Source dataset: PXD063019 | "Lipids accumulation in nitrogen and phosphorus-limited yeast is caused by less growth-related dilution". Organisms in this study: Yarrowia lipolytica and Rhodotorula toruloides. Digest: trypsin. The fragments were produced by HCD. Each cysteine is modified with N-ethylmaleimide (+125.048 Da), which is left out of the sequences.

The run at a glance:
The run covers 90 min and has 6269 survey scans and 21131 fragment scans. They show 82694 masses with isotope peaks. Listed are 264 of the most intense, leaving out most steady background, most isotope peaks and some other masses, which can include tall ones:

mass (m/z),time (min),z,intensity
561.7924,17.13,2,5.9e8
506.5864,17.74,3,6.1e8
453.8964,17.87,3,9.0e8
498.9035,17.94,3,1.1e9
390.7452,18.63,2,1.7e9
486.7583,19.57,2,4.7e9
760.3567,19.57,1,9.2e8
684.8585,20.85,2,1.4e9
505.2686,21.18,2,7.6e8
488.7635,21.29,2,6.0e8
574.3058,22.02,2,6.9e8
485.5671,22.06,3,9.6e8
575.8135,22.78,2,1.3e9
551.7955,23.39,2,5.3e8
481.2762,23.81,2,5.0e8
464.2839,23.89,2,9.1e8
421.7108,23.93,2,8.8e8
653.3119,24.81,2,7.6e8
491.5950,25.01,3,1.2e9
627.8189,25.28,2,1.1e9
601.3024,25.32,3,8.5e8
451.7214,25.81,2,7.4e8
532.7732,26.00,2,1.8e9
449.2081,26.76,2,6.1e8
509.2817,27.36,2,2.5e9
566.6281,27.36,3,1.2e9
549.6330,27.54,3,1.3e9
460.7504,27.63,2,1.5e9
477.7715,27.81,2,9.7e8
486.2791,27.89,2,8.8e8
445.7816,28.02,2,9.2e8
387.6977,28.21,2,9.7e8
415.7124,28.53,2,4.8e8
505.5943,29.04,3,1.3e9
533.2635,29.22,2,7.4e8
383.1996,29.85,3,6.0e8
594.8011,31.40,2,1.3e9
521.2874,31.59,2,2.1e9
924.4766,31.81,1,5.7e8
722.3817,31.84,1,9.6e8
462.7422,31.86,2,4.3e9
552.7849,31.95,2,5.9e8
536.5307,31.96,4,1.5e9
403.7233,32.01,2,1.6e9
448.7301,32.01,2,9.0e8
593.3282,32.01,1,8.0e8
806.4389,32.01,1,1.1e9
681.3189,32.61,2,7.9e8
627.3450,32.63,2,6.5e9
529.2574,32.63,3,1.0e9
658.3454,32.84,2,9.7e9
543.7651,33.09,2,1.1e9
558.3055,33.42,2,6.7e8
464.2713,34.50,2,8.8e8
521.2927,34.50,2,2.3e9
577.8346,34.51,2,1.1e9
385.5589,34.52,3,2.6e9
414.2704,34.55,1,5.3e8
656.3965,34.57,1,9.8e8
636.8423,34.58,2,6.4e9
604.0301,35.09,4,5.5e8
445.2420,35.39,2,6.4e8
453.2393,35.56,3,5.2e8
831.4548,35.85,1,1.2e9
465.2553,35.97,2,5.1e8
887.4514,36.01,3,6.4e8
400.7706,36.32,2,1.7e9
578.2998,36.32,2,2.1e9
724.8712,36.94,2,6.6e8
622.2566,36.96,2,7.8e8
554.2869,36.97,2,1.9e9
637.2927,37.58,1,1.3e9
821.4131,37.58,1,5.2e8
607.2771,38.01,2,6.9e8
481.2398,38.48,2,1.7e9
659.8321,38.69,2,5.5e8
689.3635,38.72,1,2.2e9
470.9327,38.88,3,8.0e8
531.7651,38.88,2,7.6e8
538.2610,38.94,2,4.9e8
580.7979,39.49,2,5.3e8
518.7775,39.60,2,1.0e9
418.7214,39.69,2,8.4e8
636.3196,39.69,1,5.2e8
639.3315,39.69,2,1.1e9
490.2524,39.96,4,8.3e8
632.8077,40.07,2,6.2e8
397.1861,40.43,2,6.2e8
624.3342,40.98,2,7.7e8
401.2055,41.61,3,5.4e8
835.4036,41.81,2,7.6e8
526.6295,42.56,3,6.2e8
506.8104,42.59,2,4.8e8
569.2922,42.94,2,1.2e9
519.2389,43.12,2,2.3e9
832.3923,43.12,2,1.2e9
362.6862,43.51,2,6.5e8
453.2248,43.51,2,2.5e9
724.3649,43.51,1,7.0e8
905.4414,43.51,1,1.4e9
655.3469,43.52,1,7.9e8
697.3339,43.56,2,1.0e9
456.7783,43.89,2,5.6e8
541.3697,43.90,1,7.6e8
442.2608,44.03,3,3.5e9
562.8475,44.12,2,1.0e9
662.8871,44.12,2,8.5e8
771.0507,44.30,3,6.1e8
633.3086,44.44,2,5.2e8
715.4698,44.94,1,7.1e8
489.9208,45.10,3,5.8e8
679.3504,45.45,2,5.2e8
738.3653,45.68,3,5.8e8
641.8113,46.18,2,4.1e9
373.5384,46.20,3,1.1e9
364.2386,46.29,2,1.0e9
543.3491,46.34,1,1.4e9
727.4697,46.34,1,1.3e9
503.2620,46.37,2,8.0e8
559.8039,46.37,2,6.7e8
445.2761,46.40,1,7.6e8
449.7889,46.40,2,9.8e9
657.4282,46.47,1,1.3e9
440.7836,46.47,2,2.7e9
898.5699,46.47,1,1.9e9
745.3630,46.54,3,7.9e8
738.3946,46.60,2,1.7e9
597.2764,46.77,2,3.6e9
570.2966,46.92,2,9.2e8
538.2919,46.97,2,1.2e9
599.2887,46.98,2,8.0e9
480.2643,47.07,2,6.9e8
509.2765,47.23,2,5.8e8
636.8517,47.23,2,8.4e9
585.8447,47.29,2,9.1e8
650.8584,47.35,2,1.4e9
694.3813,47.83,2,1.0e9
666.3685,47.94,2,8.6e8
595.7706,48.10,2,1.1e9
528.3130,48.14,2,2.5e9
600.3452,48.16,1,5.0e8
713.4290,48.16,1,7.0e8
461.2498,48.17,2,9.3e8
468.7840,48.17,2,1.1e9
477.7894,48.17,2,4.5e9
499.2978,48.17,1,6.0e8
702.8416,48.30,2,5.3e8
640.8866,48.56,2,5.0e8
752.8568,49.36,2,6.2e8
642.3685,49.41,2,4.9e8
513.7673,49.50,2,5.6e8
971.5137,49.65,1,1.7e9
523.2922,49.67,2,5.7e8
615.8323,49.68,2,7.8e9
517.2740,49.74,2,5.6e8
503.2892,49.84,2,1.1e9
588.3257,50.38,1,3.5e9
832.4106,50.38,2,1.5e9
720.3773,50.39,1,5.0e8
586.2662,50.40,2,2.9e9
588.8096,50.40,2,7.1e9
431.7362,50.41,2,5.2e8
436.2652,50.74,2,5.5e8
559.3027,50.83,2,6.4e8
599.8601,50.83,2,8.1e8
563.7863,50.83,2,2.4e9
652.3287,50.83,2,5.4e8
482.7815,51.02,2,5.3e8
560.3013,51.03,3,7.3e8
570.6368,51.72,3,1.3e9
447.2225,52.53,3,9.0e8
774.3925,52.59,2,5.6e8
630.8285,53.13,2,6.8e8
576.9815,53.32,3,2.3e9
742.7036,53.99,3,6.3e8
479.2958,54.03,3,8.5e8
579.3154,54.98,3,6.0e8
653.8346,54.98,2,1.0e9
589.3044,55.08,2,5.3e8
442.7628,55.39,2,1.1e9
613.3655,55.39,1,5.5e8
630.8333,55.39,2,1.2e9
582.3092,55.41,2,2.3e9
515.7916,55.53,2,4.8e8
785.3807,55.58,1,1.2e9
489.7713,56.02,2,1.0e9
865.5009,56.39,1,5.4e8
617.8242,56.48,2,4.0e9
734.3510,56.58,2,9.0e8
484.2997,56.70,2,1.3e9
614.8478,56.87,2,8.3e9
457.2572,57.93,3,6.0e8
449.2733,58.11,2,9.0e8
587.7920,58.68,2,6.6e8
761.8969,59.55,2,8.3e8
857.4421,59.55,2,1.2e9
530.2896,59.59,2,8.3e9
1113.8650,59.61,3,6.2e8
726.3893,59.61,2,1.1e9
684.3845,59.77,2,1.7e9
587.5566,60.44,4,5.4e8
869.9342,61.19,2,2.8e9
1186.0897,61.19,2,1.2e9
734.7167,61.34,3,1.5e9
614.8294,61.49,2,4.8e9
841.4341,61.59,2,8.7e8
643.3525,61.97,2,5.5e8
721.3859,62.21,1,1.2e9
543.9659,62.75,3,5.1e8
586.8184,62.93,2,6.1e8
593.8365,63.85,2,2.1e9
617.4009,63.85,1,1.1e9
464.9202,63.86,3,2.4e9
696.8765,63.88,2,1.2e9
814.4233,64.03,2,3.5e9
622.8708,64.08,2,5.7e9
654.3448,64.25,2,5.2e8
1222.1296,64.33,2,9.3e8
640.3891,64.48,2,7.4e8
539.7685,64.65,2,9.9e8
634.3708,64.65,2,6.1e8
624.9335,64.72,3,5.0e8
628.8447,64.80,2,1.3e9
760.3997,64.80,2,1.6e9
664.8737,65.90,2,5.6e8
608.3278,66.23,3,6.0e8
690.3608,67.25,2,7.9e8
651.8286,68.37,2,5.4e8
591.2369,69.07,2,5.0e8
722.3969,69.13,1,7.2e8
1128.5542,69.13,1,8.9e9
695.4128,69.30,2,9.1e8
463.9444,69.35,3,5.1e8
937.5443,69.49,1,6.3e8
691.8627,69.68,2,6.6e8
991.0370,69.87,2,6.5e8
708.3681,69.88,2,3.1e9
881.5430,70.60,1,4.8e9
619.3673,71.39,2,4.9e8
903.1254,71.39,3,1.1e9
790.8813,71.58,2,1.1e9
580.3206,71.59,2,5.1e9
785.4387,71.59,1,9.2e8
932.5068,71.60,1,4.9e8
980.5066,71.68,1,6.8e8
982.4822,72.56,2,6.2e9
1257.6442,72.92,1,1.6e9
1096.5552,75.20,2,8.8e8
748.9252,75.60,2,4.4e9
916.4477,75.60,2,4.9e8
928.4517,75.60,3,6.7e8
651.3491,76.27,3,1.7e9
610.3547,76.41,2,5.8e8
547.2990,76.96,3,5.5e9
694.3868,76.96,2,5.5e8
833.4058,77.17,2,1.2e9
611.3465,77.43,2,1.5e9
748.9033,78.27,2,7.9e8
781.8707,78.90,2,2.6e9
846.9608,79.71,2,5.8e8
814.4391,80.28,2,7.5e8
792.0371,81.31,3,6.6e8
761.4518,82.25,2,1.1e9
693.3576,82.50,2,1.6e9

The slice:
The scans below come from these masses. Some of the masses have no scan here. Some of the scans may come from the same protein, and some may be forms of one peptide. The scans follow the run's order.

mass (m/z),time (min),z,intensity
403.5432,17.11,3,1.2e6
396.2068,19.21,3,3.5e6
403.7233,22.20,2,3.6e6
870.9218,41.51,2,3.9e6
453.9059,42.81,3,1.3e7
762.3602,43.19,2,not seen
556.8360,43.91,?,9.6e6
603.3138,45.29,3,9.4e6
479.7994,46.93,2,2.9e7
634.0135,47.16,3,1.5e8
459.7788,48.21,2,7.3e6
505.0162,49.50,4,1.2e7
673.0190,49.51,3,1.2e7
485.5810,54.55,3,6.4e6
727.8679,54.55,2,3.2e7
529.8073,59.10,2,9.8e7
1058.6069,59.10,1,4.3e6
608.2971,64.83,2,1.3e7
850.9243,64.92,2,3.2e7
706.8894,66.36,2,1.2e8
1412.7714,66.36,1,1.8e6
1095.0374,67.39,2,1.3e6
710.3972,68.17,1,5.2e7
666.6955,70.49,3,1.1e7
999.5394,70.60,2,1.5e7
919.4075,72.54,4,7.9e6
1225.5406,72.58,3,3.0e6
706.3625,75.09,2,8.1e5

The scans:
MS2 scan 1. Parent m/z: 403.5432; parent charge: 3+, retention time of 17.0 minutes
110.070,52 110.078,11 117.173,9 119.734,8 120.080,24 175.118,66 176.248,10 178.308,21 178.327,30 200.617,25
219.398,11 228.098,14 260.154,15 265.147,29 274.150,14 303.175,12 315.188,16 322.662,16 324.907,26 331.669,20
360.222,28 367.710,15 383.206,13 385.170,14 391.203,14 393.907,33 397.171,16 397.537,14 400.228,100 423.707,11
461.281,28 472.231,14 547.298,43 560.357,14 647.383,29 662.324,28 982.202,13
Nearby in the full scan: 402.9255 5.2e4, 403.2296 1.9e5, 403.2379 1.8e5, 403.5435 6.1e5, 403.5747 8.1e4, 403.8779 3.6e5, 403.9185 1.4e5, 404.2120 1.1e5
Match: HKPPSDFPQR (confidence 99%)
Protein: Uncharacterized protein (FGENESH: predicted gene_17.88, A0A0K3CP33)
Peaks accounted for:
imm. H: 110.070
imm. F: 120.080
y1: 175.118
y3^2: 200.617
b5-H2O^2: 265.147
b5^2: 274.150
y2: 303.175
b6-H2O^2: 322.662
b6^2: 331.669
y3-NH3: 383.206
internal PPSD: 397.171
parent-H2O^3: 397.537
y3: 400.228
y7^2: 423.707
y8^2: 472.231
b5: 547.298
b6: 662.324

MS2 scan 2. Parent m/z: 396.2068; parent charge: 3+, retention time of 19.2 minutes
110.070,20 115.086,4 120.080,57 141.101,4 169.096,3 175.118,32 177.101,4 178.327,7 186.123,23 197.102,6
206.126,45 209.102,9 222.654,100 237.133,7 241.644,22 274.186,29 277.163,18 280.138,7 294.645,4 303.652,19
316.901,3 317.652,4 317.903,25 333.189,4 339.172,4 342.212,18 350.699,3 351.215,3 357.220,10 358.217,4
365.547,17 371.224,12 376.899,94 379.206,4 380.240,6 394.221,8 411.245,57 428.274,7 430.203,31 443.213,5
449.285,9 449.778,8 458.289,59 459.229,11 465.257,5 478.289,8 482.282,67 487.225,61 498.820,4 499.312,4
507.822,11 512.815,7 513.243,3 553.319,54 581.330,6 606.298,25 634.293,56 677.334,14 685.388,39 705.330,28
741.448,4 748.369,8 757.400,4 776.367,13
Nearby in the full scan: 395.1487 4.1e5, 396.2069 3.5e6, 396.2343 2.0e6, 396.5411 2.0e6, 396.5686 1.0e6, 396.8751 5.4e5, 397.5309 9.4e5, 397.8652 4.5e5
Match: GRTN[+0.9840]GFAAHVR (confidence 98%)
Protein: Glutamate--cysteine ligase (FGENESH: predicted gene_2.91, A0A0K3CD10)
Peaks accounted for:
imm. H: 110.070
imm. F: 120.080
y1: 175.118
b2-NH3: 197.102
y3^2: 206.126
internal AH: 209.102
internal HV: 237.133
y4^2: 241.644
y2: 274.186
y5^2: 277.163
internal AAH: 280.138
b6^2: 317.652
y6^2: 350.699
y7^2: 379.206
y3-NH3: 394.221
y3: 411.245
b4: 430.203
a5: 459.229
y4-NH3: 465.257
y4: 482.282
b5: 487.225
y5: 553.319
a6: 606.298
b6: 634.293
a7: 677.334
b7: 705.330
a8: 748.369
y7: 757.400
b8: 776.367

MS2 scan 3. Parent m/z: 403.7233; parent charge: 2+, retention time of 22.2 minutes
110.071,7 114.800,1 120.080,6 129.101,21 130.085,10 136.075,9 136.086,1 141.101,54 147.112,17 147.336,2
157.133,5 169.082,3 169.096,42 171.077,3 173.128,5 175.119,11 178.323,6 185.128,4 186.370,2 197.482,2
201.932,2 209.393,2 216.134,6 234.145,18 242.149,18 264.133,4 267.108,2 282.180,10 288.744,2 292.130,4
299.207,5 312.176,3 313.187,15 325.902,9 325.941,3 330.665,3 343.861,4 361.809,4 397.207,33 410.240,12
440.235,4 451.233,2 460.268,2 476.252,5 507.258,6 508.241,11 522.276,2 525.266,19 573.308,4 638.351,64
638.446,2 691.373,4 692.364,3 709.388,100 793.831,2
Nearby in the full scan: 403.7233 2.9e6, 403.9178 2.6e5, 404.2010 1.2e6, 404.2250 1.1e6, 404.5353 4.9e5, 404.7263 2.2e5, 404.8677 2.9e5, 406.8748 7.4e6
Match: PALQYSK (confidence 99%)
Protein: DNA mismatch repair protein MSH2 (FGENESH: predicted gene_10.56, A0A0K3CK95)
Peaks accounted for:
y1-H2O: 129.101
y1-NH3: 130.085
imm. Y: 136.075
a2: 141.101
y1: 147.112
internal AL-CO: 157.133
b2: 169.096
internal AL: 185.128
y2-H2O: 216.134
y2: 234.145
internal LQ: 242.149
internal QY-CO: 264.133
b3: 282.180
internal QY: 292.130
internal ALQ: 313.187
y3: 397.207
b4: 410.240
internal ALQY: 476.252
y4-H2O: 507.258
y4-NH3: 508.241
y4: 525.266
b5: 573.308
y5: 638.351
y6-H2O: 691.373
y6-NH3: 692.364
y6: 709.388

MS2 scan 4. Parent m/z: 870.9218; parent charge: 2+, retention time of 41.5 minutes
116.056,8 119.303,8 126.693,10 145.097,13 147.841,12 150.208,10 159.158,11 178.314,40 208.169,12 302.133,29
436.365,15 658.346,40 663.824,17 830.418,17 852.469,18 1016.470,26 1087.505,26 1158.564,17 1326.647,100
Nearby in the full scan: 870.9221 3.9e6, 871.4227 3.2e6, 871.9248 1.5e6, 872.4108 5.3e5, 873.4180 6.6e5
Match: TAELPAAAADEAPAGETR (confidence 60%)
Protein: DNA mismatch repair protein MSH2 (FGENESH: predicted gene_10.56, A0A0K3CK95), if the peptide is right
Peaks accounted for:
a2: 145.097
b3: 302.133
y14^2: 663.824
y8: 830.418
y10: 1016.470
y11: 1087.505
y12: 1158.564
y14: 1326.647

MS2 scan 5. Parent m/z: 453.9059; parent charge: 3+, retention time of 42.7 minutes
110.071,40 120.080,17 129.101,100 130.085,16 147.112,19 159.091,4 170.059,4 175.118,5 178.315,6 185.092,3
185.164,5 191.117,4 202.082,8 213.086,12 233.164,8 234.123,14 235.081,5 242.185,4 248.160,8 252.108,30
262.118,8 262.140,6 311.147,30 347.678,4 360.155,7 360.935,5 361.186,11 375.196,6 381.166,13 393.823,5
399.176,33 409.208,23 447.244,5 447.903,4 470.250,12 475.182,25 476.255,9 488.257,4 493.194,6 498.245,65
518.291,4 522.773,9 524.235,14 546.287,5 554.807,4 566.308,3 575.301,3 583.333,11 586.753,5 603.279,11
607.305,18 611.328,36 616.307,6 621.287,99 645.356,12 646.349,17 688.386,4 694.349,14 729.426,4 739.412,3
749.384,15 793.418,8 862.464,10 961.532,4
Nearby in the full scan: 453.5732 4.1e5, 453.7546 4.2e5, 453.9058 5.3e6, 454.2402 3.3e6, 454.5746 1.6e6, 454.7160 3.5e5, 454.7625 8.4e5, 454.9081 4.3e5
Match: HNFVIKPDFDK (confidence 99%)
Protein: DNA mismatch repair protein MSH2 (FGENESH: predicted gene_10.56, A0A0K3CK95)
Peaks accounted for:
imm. H: 110.071
imm. F: 120.080
y1-H2O: 129.101
y1-NH3: 130.085
y1: 147.112
internal PD-CO: 185.092
internal PD: 213.086
internal NF-CO: 234.123
b2-NH3: 235.081
internal IK: 242.185
b2: 252.108
internal NF: 262.118
y2: 262.140
y5^2: 311.147
internal PDF: 360.155
internal NFV: 361.186
y6^2: 375.196
b3-H2O: 381.166
b3: 399.176
y3: 409.208
parent-H2O^3: 447.903
a4: 470.250
internal PDFD: 475.182
b8^2: 476.255
b4: 498.245
y4: 524.235
y9-NH3^2: 546.287
y9^2: 554.807
a5: 583.333
y5-H2O: 603.279
b10^2: 607.305
b5: 611.328
y5: 621.287
y6: 749.384
y7: 862.464
y8: 961.532

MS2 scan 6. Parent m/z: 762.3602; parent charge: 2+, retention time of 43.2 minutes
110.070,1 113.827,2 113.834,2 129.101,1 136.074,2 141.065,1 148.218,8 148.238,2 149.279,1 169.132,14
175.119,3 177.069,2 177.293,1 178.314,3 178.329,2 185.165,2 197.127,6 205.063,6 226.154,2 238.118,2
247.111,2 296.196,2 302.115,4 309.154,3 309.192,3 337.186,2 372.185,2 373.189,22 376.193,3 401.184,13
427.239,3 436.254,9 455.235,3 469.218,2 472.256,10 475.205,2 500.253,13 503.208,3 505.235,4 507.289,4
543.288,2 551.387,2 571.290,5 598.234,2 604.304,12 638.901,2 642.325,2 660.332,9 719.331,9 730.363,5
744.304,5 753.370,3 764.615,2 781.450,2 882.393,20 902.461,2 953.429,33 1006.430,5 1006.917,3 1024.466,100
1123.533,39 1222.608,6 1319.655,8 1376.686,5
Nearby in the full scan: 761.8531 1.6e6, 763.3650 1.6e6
Match: M[+15.9949]GPVVAAYDVENSR (confidence 99%)
Protein: NAD-specific glutamate dehydrogenase (FGENESH: predicted gene_11.148, A0A0K3CRL7)
Peaks accounted for:
imm. Y: 136.074
b2-CH4SO: 141.065
internal PV-CO: 169.132
y1: 175.119
a2: 177.069
internal PV: 197.127
b2: 205.063
b3-CH4SO: 238.118
internal PVV: 296.196
b3: 302.115
b4-CH4SO: 337.186
a4: 373.189
y3: 376.193
b4: 401.184
b5-CH4SO: 436.254
a5: 472.256
b5: 500.253
y4: 505.235
b6-CH4SO: 507.289
b6: 571.290
y5: 604.304
b7: 642.325
y12^2: 660.332
y6: 719.331
parent-CH4SO^2: 730.363
y7: 882.393
y8: 953.429
y9: 1024.466
y10: 1123.533
y11: 1222.608
y12: 1319.655
y13: 1376.686

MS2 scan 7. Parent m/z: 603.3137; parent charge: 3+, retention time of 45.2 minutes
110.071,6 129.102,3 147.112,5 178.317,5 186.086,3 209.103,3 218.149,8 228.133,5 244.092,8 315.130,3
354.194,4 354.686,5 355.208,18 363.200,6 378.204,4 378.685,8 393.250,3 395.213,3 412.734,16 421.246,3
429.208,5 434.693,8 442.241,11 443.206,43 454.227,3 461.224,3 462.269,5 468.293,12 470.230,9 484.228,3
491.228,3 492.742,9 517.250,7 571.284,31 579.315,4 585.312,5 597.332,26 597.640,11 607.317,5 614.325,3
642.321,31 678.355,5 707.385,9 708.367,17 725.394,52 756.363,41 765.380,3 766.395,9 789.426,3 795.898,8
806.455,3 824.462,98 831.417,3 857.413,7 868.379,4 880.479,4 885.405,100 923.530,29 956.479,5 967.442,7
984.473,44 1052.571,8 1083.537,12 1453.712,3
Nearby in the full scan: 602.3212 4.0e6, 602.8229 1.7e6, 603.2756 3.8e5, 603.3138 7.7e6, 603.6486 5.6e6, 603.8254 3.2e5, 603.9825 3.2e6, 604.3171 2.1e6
Match: RDGLEANEVVQEIHAK (confidence 99%)
Protein: BY PROTMAP: gi|342319490|gb|EGU11438.1| Serine/arginine repetitive matrix protein 1 [Rhodotorula glutinis ATCC 204091] (FGENESH: predicted gene_13.133, A0A0K3CP24)
Peaks accounted for:
imm. H: 110.071
y1-H2O: 129.102
y1: 147.112
internal AN: 186.086
internal HA: 209.103
y2: 218.149
internal VQ: 228.133
internal NE: 244.092
internal EAN: 315.130
y6-H2O^2: 354.194
y6-NH3^2: 354.686
y3: 355.208
y6^2: 363.200
b7^2: 378.685
y7^2: 412.734
b8-NH3^2: 434.693
b4: 442.241
b8^2: 443.206
y8^2: 462.269
y4: 468.293
b9-NH3^2: 484.228
b9^2: 492.742
b5: 571.284
y5: 597.332
parent-NH3^3: 597.640
a6: 614.325
b6: 642.321
y6-H2O: 707.385
y6-NH3: 708.367
y6: 725.394
b7: 756.363
b14^2: 795.898
y7-H2O: 806.455
y7: 824.462
b15^2: 831.417
a8: 857.413
b8-NH3: 868.379
b8: 885.405
y8: 923.530
a9: 956.479
b9-NH3: 967.442
b9: 984.473
y9: 1052.571
b10: 1083.537

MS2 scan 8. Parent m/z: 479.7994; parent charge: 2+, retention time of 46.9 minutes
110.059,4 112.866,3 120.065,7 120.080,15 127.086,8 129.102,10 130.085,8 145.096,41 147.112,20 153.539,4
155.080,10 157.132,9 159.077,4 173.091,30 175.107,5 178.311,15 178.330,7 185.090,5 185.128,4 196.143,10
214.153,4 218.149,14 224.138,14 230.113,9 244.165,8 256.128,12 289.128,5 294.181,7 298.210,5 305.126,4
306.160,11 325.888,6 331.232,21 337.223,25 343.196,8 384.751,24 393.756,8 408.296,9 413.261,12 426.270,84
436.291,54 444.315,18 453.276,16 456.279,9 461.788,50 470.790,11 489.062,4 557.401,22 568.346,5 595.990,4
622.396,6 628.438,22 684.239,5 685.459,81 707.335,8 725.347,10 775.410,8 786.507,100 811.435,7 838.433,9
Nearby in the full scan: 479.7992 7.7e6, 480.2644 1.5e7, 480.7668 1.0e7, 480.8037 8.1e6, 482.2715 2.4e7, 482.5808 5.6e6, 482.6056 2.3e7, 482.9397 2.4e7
Match: ATTGALLLAK (confidence 99%)
Protein: 21S rRNA pseudouridine(2819) synthase (FGENESH: predicted gene_9.384, A0A0K3CKF7)
Peaks accounted for:
y1-H2O: 129.102
y1-NH3: 130.085
a2: 145.096
y1: 147.112
b2-H2O: 155.080
internal AL-CO: 157.132
internal TG: 159.077
b2: 173.091
internal AL: 185.128
y2: 218.149
internal TGA: 230.113
b3-H2O: 256.128
internal ALL: 298.210
y3: 331.232
internal TGAL: 343.196
y8-H2O^2: 384.751
y8^2: 393.756
y4: 444.315
parent-H2O^2: 470.790
y5: 557.401
y6: 628.438
y7: 685.459
y8: 786.507

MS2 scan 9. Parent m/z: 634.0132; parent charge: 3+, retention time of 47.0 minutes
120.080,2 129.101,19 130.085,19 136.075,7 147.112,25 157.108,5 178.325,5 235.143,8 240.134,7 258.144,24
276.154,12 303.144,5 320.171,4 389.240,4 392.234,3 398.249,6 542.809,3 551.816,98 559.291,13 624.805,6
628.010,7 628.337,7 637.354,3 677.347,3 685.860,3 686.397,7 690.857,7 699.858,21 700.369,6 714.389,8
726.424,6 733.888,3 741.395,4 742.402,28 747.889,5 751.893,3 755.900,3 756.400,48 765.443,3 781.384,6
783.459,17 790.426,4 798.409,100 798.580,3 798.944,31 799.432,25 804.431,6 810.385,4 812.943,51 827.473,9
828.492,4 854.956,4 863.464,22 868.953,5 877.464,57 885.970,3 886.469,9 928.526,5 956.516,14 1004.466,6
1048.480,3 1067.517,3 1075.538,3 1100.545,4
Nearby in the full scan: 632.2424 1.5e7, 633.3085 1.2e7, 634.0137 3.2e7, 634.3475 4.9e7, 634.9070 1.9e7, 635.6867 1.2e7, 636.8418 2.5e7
Match: RQLPTSDYRPPSLLEK (confidence 99%)
Protein: BY PROTMAP: gi|472581495|gb|EMS19229.1| C-3 sterol dehydrogenase [Rhodosporidium toruloides NP11] gi|647397053|emb|CDR39821.1| RHTO0S04e10154g1_1 [Rhodosporidium toruloides] (FGENESH: predicted gene_1.414, A0A0K3C6T5)
Peaks accounted for:
y1-H2O: 129.101
y1-NH3: 130.085
imm. Y: 136.075
y1: 147.112
y2-H2O: 258.144
y2: 276.154
internal YR: 320.171
y3: 389.240
y7^2: 392.234
b3: 398.249
y9-H2O^2: 542.809
y9^2: 551.816
b9^2: 559.291
parent-H2O^3: 628.010
parent-NH3^3: 628.337
internal PPSLLE: 637.354
b12-H2O^2: 690.857
b12^2: 699.858
b13-NH3^2: 747.889
y13^2: 751.893
b13^2: 756.400
y7-H2O: 765.443
b7-NH3: 781.384
y7: 783.459
b7: 798.409
y14-H2O^2: 799.432
b14-NH3^2: 804.431
b14^2: 812.943
y15-H2O^2: 863.464
b15-NH3^2: 868.953
b15^2: 877.464
b9-NH3: 1100.545

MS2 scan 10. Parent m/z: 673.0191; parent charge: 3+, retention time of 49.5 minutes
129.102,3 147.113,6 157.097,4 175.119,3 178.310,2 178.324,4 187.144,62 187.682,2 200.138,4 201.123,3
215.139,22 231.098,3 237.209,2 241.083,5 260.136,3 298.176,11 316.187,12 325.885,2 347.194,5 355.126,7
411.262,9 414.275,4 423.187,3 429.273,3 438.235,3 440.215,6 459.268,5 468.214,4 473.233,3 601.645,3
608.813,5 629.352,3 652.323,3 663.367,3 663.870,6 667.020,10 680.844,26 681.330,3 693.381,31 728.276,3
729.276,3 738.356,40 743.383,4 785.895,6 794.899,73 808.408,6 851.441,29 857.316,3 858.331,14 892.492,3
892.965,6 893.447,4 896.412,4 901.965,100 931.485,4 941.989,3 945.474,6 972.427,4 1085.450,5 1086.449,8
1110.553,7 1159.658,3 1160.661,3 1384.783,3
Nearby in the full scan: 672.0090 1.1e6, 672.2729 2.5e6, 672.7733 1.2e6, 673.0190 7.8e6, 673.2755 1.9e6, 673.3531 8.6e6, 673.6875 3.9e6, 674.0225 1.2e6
Match: TITIIDGSGTLHDPHGINR (confidence 99%)
Protein: NAD-specific glutamate dehydrogenase (FGENESH: predicted gene_11.148, A0A0K3CRL7)
Peaks accounted for:
y1: 175.119
a2: 187.144
b2: 215.139
b3-H2O: 298.176
b3: 316.187
y6^2: 347.194
b4-H2O: 411.262
b4: 429.273
y4: 459.268
y8^2: 473.233
y17^3: 601.645
y11^2: 608.813
y12^2: 652.323
parent-H2O^3: 667.020
y13^2: 680.844
y6: 693.381
y14^2: 738.356
y15-H2O^2: 785.895
y15^2: 794.899
y7: 808.408
y16^2: 851.441
y17-H2O^2: 892.965
y17-NH3^2: 893.447
y17^2: 901.965
y8: 945.474

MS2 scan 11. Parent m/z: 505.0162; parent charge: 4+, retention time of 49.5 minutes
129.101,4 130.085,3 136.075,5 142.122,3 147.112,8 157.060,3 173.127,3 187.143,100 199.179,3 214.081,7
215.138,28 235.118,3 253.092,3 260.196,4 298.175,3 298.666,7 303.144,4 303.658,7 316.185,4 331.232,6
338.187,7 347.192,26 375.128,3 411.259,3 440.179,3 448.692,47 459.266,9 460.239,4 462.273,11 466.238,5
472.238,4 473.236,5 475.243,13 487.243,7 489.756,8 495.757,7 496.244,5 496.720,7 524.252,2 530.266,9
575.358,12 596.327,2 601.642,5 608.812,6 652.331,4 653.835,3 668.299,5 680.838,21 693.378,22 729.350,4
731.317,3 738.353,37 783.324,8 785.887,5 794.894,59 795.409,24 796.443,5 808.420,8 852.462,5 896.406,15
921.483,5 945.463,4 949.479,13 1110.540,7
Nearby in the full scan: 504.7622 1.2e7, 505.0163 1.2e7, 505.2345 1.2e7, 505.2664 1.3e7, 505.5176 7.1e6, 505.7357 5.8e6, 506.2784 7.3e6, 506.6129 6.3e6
The same neutral mass as scan 10, in a different charge state and at about the same time. Recurring here: that scan's y8, y8^2, y11^2, y12^2, y13^2, y14^2, y15^2 and y17^3.
Match: TITIIDGSGTLHDPHGINR (confidence 99%)
Protein: NAD-specific glutamate dehydrogenase (FGENESH: predicted gene_11.148, A0A0K3CRL7)
Peaks accounted for:
a2: 187.143
b2: 215.138
internal PH: 235.118
internal HD: 253.092
b3-H2O: 298.175
y5^2: 298.666
b3: 316.185
y6^2: 347.192
b4-H2O: 411.259
y4: 459.266
y8^2: 473.236
y15^3: 530.266
y5: 596.327
y17^3: 601.642
y11^2: 608.812
y12^2: 652.331
b13-H2O^2: 653.835
y13^2: 680.838
y6: 693.378
y14-H2O^2: 729.350
y14^2: 738.353
y15-H2O^2: 785.887
y15^2: 794.894
y8: 945.463

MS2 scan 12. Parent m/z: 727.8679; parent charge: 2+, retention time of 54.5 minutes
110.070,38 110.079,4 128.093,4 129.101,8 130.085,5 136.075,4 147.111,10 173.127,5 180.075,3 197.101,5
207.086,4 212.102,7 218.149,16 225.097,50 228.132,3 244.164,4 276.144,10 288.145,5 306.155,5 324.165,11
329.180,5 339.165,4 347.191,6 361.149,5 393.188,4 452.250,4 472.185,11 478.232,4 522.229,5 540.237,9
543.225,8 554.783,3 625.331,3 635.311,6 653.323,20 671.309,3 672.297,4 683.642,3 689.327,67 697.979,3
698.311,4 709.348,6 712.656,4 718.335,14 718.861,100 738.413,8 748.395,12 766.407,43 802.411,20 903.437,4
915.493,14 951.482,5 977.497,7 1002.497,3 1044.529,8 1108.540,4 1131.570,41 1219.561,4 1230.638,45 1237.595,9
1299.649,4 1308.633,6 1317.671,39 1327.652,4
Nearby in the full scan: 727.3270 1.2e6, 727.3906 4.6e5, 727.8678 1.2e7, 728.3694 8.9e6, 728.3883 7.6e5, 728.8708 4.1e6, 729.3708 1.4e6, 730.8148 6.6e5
Match: HSVSELLPNMEAK (confidence 99%)
Protein: FAD/NAD(P)-binding domain-containing protein (AAT19DRAFT_10017, A0A2T0A1M3)
Peaks accounted for:
imm. H: 110.070
y1-H2O: 129.101
y1-NH3: 130.085
y1: 147.111
a2: 197.101
b2-H2O: 207.086
internal PN: 212.102
y2: 218.149
b2: 225.097
b3-H2O: 306.155
b3: 324.165
y3-H2O: 329.180
y3: 347.191
b4-H2O: 393.188
internal PNME: 472.185
y4: 478.232
b5-H2O: 522.229
b5: 540.237
internal PNMEA: 543.225
b10^2: 554.783
a6: 625.331
b6-H2O: 635.311
b6: 653.323
y6-H2O: 671.309
y6-NH3: 672.297
y6: 689.327
parent-H2O^2: 718.861
a7: 738.413
b7-H2O: 748.395
b7: 766.407
y7: 802.411
y8: 915.493
b9: 977.497
y9: 1044.529
b10: 1108.540
y10: 1131.570
b11-H2O: 1219.561
y11: 1230.638
b11: 1237.595
y12-H2O: 1299.649
b12: 1308.633
y12: 1317.671

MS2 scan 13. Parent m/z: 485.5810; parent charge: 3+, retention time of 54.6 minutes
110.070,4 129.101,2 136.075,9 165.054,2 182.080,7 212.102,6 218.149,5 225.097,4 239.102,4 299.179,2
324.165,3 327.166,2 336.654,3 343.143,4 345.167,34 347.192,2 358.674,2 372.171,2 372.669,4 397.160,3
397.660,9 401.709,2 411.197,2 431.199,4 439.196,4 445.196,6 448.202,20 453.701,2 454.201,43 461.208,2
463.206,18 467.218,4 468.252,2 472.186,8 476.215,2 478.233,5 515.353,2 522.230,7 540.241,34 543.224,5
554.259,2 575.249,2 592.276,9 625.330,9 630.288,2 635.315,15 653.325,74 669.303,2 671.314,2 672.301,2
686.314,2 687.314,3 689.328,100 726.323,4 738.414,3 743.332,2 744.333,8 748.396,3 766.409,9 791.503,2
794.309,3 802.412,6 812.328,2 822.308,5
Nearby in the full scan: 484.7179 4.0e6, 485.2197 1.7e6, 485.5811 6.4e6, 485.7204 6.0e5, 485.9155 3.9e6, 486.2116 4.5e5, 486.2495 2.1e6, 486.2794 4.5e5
The same neutral mass as scan 12, at another charge and at about the same time. Recurring here: that scan's b5, b6, b7, y2, y3, y4, y6 and y7.
Match: HSVSELLPNMEAK (confidence 99%)
Protein: FAD/NAD(P)-binding domain-containing protein (AAT19DRAFT_10017, A0A2T0A1M3)
Peaks accounted for:
imm. H: 110.070
y1-H2O: 129.101
internal PN: 212.102
y2: 218.149
b2: 225.097
b3: 324.165
b6^2: 327.166
y6-NH3^2: 336.654
internal PNM: 343.143
y6^2: 345.167
y3: 347.192
y7^2: 401.709
b4: 411.197
y4-NH3: 461.208
internal PNME: 472.186
y4: 478.233
b5-H2O: 522.230
b5: 540.241
internal PNMEA: 543.224
y5-NH3: 575.249
y5: 592.276
a6: 625.330
b6-H2O: 635.315
b6: 653.325
y6-H2O: 671.314
y6-NH3: 672.301
y6: 689.328
a7: 738.414
b7-H2O: 748.396
b7: 766.409
y7: 802.412

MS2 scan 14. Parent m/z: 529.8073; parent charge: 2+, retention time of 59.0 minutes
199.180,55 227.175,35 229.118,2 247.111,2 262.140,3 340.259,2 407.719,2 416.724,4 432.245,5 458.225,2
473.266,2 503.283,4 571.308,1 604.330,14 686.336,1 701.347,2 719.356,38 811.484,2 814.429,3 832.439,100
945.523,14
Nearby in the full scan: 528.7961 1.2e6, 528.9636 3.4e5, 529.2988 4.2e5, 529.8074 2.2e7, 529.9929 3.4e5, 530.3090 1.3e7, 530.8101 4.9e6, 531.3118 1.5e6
Match: LLIDTAGLDK (confidence 99%)
Protein: NAD-specific glutamate dehydrogenase (FGENESH: predicted gene_11.148, A0A0K3CRL7)
Peaks accounted for:
a2: 199.180
b2: 227.175
internal ID: 229.118
y2: 262.140
b3: 340.259
y8-H2O^2: 407.719
y8^2: 416.724
y4: 432.245
y9^2: 473.266
y5: 503.283
y6: 604.330
y7-H2O: 701.347
y7: 719.356
y8-H2O: 814.429
y8: 832.439
y9: 945.523

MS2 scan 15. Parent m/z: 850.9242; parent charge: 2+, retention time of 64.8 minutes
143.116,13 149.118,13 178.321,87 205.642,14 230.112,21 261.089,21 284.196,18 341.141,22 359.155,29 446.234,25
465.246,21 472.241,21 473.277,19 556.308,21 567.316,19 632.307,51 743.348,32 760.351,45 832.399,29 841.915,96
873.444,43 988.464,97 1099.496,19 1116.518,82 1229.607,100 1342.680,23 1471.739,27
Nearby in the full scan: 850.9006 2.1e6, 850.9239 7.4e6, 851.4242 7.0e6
Match: QTEILQDLQADAEAR (confidence 99%)
Protein: Glutamate--cysteine ligase (FGENESH: predicted gene_2.91, A0A0K3CD10)
Peaks accounted for:
b2: 230.112
b3-H2O: 341.141
b3: 359.155
y4: 446.234
b4: 472.241
b5-H2O: 567.316
y6: 632.307
y7: 760.351
parent-H2O^2: 841.915
y8: 873.444
y9: 988.464
y10-NH3: 1099.496
y10: 1116.518
y11: 1229.607
y12: 1342.680
y13: 1471.739

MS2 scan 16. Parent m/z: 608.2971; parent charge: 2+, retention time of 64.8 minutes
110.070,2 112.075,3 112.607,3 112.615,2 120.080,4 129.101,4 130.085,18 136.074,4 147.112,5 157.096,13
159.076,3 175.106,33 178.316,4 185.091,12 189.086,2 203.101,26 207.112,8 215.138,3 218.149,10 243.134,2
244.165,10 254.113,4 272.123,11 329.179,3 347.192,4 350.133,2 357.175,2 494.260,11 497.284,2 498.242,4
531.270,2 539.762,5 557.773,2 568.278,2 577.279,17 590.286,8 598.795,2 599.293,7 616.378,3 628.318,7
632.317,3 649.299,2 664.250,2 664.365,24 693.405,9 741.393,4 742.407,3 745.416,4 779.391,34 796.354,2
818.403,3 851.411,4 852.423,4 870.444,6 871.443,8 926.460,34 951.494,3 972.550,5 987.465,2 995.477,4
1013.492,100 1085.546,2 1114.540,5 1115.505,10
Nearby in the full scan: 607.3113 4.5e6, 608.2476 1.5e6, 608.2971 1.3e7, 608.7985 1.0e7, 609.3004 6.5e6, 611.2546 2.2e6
Match: TTSFDGLFEAK (confidence 99%)
Protein: BY PROTMAP: gi|472582361|gb|EMS20053.1| CCCH zinc finger DNA binding protein [Rhodosporidium toruloides NP11] gi|647400265|emb|CDR45576.1| RHTO0S11e02146g1_1 [Rhodosporidium toruloides] (FGENESH: predicted gene_3.77, A0A0K3CB51)
Peaks accounted for:
imm. F: 120.080
y1-H2O: 129.101
y1-NH3: 130.085
y1: 147.112
a2: 175.106
b2-H2O: 185.091
internal TS: 189.086
b2: 203.101
y2: 218.149
b3-H2O: 272.123
y3-H2O: 329.179
y3: 347.192
internal SFD: 350.133
y4: 494.260
y9-H2O^2: 498.242
y10^2: 557.773
parent-H2O^2: 599.293
y6: 664.365
y7: 779.391
y8: 926.460
y9-H2O: 995.477
y9: 1013.492
y10: 1114.540

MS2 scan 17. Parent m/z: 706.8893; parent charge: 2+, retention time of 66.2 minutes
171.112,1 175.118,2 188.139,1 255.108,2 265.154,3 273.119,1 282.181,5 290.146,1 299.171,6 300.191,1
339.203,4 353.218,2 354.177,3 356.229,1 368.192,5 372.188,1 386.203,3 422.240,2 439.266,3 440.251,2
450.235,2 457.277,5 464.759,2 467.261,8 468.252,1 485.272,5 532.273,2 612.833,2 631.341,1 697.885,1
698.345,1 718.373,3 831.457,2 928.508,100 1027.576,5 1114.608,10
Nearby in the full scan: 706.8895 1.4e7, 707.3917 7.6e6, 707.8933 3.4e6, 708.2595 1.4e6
Match: LGQSVPLSVLEDR (confidence 99%)
Protein: BY PROTMAP: gi|472581495|gb|EMS19229.1| C-3 sterol dehydrogenase [Rhodosporidium toruloides NP11] gi|647397053|emb|CDR39821.1| RHTO0S04e10154g1_1 [Rhodosporidium toruloides] (FGENESH: predicted gene_1.414, A0A0K3C6T5)
Peaks accounted for:
b2: 171.112
y1: 175.118
y2-NH3: 273.119
internal LSV-H2O: 282.181
y2: 290.146
b3: 299.171
internal LSV: 300.191
b4-H2O: 368.192
internal GQSV: 372.188
b4: 386.203
a5: 457.277
y8^2: 464.759
b5-H2O: 467.261
b5: 485.272
y4: 532.273
y11-H2O^2: 612.833
y5: 631.341
parent-H2O^2: 697.885
y6: 718.373
y7: 831.457
y8: 928.508
y9: 1027.576
y10: 1114.608

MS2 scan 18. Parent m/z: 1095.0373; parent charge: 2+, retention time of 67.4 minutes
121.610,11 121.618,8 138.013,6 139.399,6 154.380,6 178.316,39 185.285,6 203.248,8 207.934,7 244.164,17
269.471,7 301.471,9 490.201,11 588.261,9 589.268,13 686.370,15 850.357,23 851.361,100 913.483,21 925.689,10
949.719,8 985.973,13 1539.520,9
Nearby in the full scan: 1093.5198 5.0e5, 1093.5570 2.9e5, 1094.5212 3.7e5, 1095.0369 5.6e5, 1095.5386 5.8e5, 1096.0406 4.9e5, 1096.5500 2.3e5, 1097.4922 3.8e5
Match: no confident match

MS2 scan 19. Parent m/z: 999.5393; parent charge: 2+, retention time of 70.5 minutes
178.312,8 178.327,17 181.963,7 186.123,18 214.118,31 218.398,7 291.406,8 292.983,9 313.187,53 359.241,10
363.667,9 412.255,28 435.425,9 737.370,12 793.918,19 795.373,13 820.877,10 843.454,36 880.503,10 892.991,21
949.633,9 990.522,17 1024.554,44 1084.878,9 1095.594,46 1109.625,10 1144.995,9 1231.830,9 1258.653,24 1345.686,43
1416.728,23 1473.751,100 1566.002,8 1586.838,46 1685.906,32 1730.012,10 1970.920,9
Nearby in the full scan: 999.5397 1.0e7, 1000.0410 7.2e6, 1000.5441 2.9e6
Match: NVVVLGASYAGSHAAELLAR (confidence 99%)
Protein: FAD/NAD(P)-binding domain-containing protein (AAT19DRAFT_10017, A0A2T0A1M3)
Peaks accounted for:
a2: 186.123
b2: 214.118
b3: 313.187
y3: 359.241
b4: 412.255
y15^2: 737.370
y16^2: 793.918
y17^2: 843.454
y8: 880.503
y18^2: 892.991
parent-H2O^2: 990.522
y10: 1024.554
y11: 1095.594
y12: 1258.653
y13: 1345.686
y14: 1416.728
y15: 1473.751
y16: 1586.838
y17: 1685.906

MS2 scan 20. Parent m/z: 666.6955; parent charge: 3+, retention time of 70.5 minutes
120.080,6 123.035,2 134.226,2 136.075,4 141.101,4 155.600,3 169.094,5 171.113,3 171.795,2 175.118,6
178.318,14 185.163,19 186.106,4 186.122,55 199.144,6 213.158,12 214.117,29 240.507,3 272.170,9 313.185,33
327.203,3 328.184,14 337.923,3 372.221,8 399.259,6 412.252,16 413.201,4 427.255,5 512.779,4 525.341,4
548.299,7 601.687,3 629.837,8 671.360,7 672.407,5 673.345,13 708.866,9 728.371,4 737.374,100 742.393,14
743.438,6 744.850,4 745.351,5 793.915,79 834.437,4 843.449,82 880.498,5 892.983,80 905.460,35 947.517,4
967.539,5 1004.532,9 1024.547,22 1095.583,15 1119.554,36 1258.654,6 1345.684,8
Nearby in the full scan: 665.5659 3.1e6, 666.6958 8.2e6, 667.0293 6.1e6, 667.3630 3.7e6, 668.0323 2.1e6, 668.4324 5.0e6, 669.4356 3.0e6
Same neutral mass as scan 19, in a different charge state and at about the same time. The peaks in common include scan 19's y10, y11, y12, y13, y15^2, y16^2, y17^2 and y18^2.
Match: NVVVLGASYAGSHAAELLAR (confidence 99%)
Protein: FAD/NAD(P)-binding domain-containing protein (AAT19DRAFT_10017, A0A2T0A1M3)
Peaks accounted for:
imm. Y: 136.075
internal LG: 171.113
y1: 175.118
internal VL-CO: 185.163
a2: 186.122
internal VV: 199.144
internal VL: 213.158
b2: 214.117
b3: 313.185
y7^2: 372.221
b4: 412.252
internal AELL: 427.255
y10^2: 512.779
b5: 525.341
y11^2: 548.299
y12^2: 629.837
y6: 672.407
y13^2: 673.345
y14^2: 708.866
y15-H2O^2: 728.371
y15^2: 737.374
y7: 743.438
y16^2: 793.915
y17-H2O^2: 834.437
y17^2: 843.449
y8: 880.498
y18^2: 892.983
y9: 967.539
y10: 1024.547
y11: 1095.583
y12: 1258.654
y13: 1345.684

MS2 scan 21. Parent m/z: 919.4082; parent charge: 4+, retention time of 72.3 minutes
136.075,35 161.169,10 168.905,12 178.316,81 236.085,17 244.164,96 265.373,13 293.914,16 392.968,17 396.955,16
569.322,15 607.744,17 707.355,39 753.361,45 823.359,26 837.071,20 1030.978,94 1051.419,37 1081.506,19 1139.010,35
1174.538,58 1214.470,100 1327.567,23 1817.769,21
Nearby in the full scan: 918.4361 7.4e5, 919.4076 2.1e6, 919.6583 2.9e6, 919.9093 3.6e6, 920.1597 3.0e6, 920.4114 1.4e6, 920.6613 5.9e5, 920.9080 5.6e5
Match: SRYDSVDCYIADTPFNRPEYNDNNMPIDPK (confidence 90%)
Protein: Glutamate--cysteine ligase (FGENESH: predicted gene_2.91, A0A0K3CD10)
Peaks accounted for:
imm. Y: 136.075
y2: 244.164
y5: 569.322
b9^2: 607.744
b7: 823.359
y17^2: 1030.978
b8: 1051.419
y18^2: 1081.506
y19^2: 1139.010
y20^2: 1174.538
b9: 1214.470
b10: 1327.567

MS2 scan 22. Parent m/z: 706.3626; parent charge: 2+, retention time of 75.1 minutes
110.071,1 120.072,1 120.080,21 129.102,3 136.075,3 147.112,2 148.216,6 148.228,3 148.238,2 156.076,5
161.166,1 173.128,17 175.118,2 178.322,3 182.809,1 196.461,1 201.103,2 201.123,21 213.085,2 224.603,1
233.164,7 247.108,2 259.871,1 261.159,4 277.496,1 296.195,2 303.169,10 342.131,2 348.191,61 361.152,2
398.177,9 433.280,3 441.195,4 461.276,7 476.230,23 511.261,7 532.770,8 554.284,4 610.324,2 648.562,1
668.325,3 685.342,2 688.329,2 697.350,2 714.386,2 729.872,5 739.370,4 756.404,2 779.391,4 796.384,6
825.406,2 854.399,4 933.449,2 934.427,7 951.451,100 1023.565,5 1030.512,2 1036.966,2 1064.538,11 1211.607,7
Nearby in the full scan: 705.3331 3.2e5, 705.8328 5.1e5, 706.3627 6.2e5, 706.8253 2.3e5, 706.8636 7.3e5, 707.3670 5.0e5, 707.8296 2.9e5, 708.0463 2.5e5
Match: SLFLPDEVINQH (confidence 99%)
Protein: Glutamate--cysteine ligase (FGENESH: predicted gene_2.91, A0A0K3CD10)
Peaks accounted for:
imm. H: 110.071
imm. F: 120.080
y1: 156.076
a2: 173.128
b2: 201.123
internal PD: 213.085
internal LF-CO: 233.164
internal LF: 261.159
internal PDE: 342.131
b3: 348.191
y3: 398.177
a4: 433.280
internal PDEV: 441.195
b4: 461.276
y8^2: 476.230
y4: 511.261
y9^2: 532.770
internal PDEVI: 554.284
y5: 610.324
internal PDEVIN: 668.325
y6: 739.370
y7: 854.399
y8-H2O: 933.449
y8-NH3: 934.427
y8: 951.451
y9: 1064.538
y10: 1211.607

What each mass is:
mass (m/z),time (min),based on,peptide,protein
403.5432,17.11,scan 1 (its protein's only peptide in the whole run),HKPPSDFPQR,Uncharacterized protein (A0A0K3CP33) (rests on one peptide)
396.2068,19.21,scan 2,GRTN[+0.9840]GFAAHVR,Glutamate--cysteine ligase (A0A0K3CD10)
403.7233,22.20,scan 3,PALQYSK,DNA mismatch repair protein MSH2 (A0A0K3CK95)
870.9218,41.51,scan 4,TAELPAAAADEAPAGETR (uncertain),"DNA mismatch repair protein MSH2 (A0A0K3CK95), if the peptide is right"
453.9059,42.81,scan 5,HNFVIKPDFDK,DNA mismatch repair protein MSH2 (A0A0K3CK95)
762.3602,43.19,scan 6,M[+15.9949]GPVVAAYDVENSR,NAD-specific glutamate dehydrogenase (A0A0K3CRL7)
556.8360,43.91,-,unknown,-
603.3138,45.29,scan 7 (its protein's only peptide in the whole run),RDGLEANEVVQEIHAK,BY PROTMAP: gi|342319490|gb|EGU11438.1| Serine/arginine repetitive matrix protein 1 [Rhodotorula glutinis ATCC 204091] (A0A0K3CP24) (rests on one peptide)
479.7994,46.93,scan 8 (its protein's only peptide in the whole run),ATTGALLLAK,21S rRNA pseudouridine(2819) synthase (A0A0K3CKF7) (rests on one peptide)
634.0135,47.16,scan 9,RQLPTSDYRPPSLLEK,BY PROTMAP: gi|472581495|gb|EMS19229.1| C-3 sterol dehydrogenase [Rhodosporidium toruloides NP11] gi|647397053|emb|CDR39821.1| RHTO0S04e10154g1_1 [Rhodosporidium toruloides] (A0A0K3C6T5)
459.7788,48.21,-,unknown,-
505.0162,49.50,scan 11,TITIIDGSGTLHDPHGINR,NAD-specific glutamate dehydrogenase (A0A0K3CRL7)
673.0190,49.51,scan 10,TITIIDGSGTLHDPHGINR,NAD-specific glutamate dehydrogenase (A0A0K3CRL7)
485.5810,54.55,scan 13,HSVSELLPNMEAK,FAD/NAD(P)-binding domain-containing protein (A0A2T0A1M3)
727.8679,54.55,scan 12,HSVSELLPNMEAK,FAD/NAD(P)-binding domain-containing protein (A0A2T0A1M3)
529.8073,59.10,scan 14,LLIDTAGLDK,NAD-specific glutamate dehydrogenase (A0A0K3CRL7)
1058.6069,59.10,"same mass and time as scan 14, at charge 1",LLIDTAGLDK,NAD-specific glutamate dehydrogenase (A0A0K3CRL7)
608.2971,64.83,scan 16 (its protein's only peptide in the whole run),TTSFDGLFEAK,BY PROTMAP: gi|472582361|gb|EMS20053.1| CCCH zinc finger DNA binding protein [Rhodosporidium toruloides NP11] gi|647400265|emb|CDR45576.1| RHTO0S11e02146g1_1 [Rhodosporidium toruloides] (A0A0K3CB51) (rests on one peptide)
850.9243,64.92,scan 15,QTEILQDLQADAEAR,Glutamate--cysteine ligase (A0A0K3CD10)
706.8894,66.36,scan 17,LGQSVPLSVLEDR,BY PROTMAP: gi|472581495|gb|EMS19229.1| C-3 sterol dehydrogenase [Rhodosporidium toruloides NP11] gi|647397053|emb|CDR39821.1| RHTO0S04e10154g1_1 [Rhodosporidium toruloides] (A0A0K3C6T5)
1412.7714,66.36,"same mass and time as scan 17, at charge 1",LGQSVPLSVLEDR,BY PROTMAP: gi|472581495|gb|EMS19229.1| C-3 sterol dehydrogenase [Rhodosporidium toruloides NP11] gi|647397053|emb|CDR39821.1| RHTO0S04e10154g1_1 [Rhodosporidium toruloides] (A0A0K3C6T5)
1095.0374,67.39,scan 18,unknown,-
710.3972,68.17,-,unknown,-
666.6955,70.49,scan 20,NVVVLGASYAGSHAAELLAR,FAD/NAD(P)-binding domain-containing protein (A0A2T0A1M3)
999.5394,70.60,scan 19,NVVVLGASYAGSHAAELLAR,FAD/NAD(P)-binding domain-containing protein (A0A2T0A1M3)
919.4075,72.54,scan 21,SRYDSVDCYIADTPFNRPEYNDNNMPIDPK,Glutamate--cysteine ligase (A0A0K3CD10)
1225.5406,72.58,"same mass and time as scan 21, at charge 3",SRYDSVDCYIADTPFNRPEYNDNNMPIDPK,Glutamate--cysteine ligase (A0A0K3CD10)
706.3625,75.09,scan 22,SLFLPDEVINQH,Glutamate--cysteine ligase (A0A0K3CD10)

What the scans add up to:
- Scans 2, 15, 21 and 22: 4 peptides of Glutamate--cysteine ligase (FGENESH: predicted gene_2.91, A0A0K3CD10). These scans cover residues 71-85, 189-200, 353-382 and 557-567 of its 784 residues.
- Scans 3 and 5: 2 peptides of DNA mismatch repair protein MSH2 (FGENESH: predicted gene_10.56, A0A0K3CK95). These scans cover residues 2-8 and 500-510 of its 986 residues. Scan 4 may belong here too.
- Scans 6, 10, 11 and 14: 3 peptides of NAD-specific glutamate dehydrogenase (FGENESH: predicted gene_11.148, A0A0K3CRL7). These scans cover residues 254-267, 735-753 and 987-996 of its 1043 residues.
- Scans 9 and 17: 2 peptides of BY PROTMAP: gi|472581495|gb|EMS19229.1| C-3 sterol dehydrogenase [Rhodosporidium toruloides NP11] gi|647397053|emb|CDR39821.1| RHTO0S04e10154g1_1 [Rhodosporidium toruloides] (FGENESH: predicted gene_1.414, A0A0K3C6T5). These scans cover residues 229-241 and 252-267 of its 440 residues.
- Scans 12, 13, 19 and 20: 2 peptides of FAD/NAD(P)-binding domain-containing protein (AAT19DRAFT_10017, A0A2T0A1M3). These scans cover residues 12-31 and 425-437 of its 469 residues.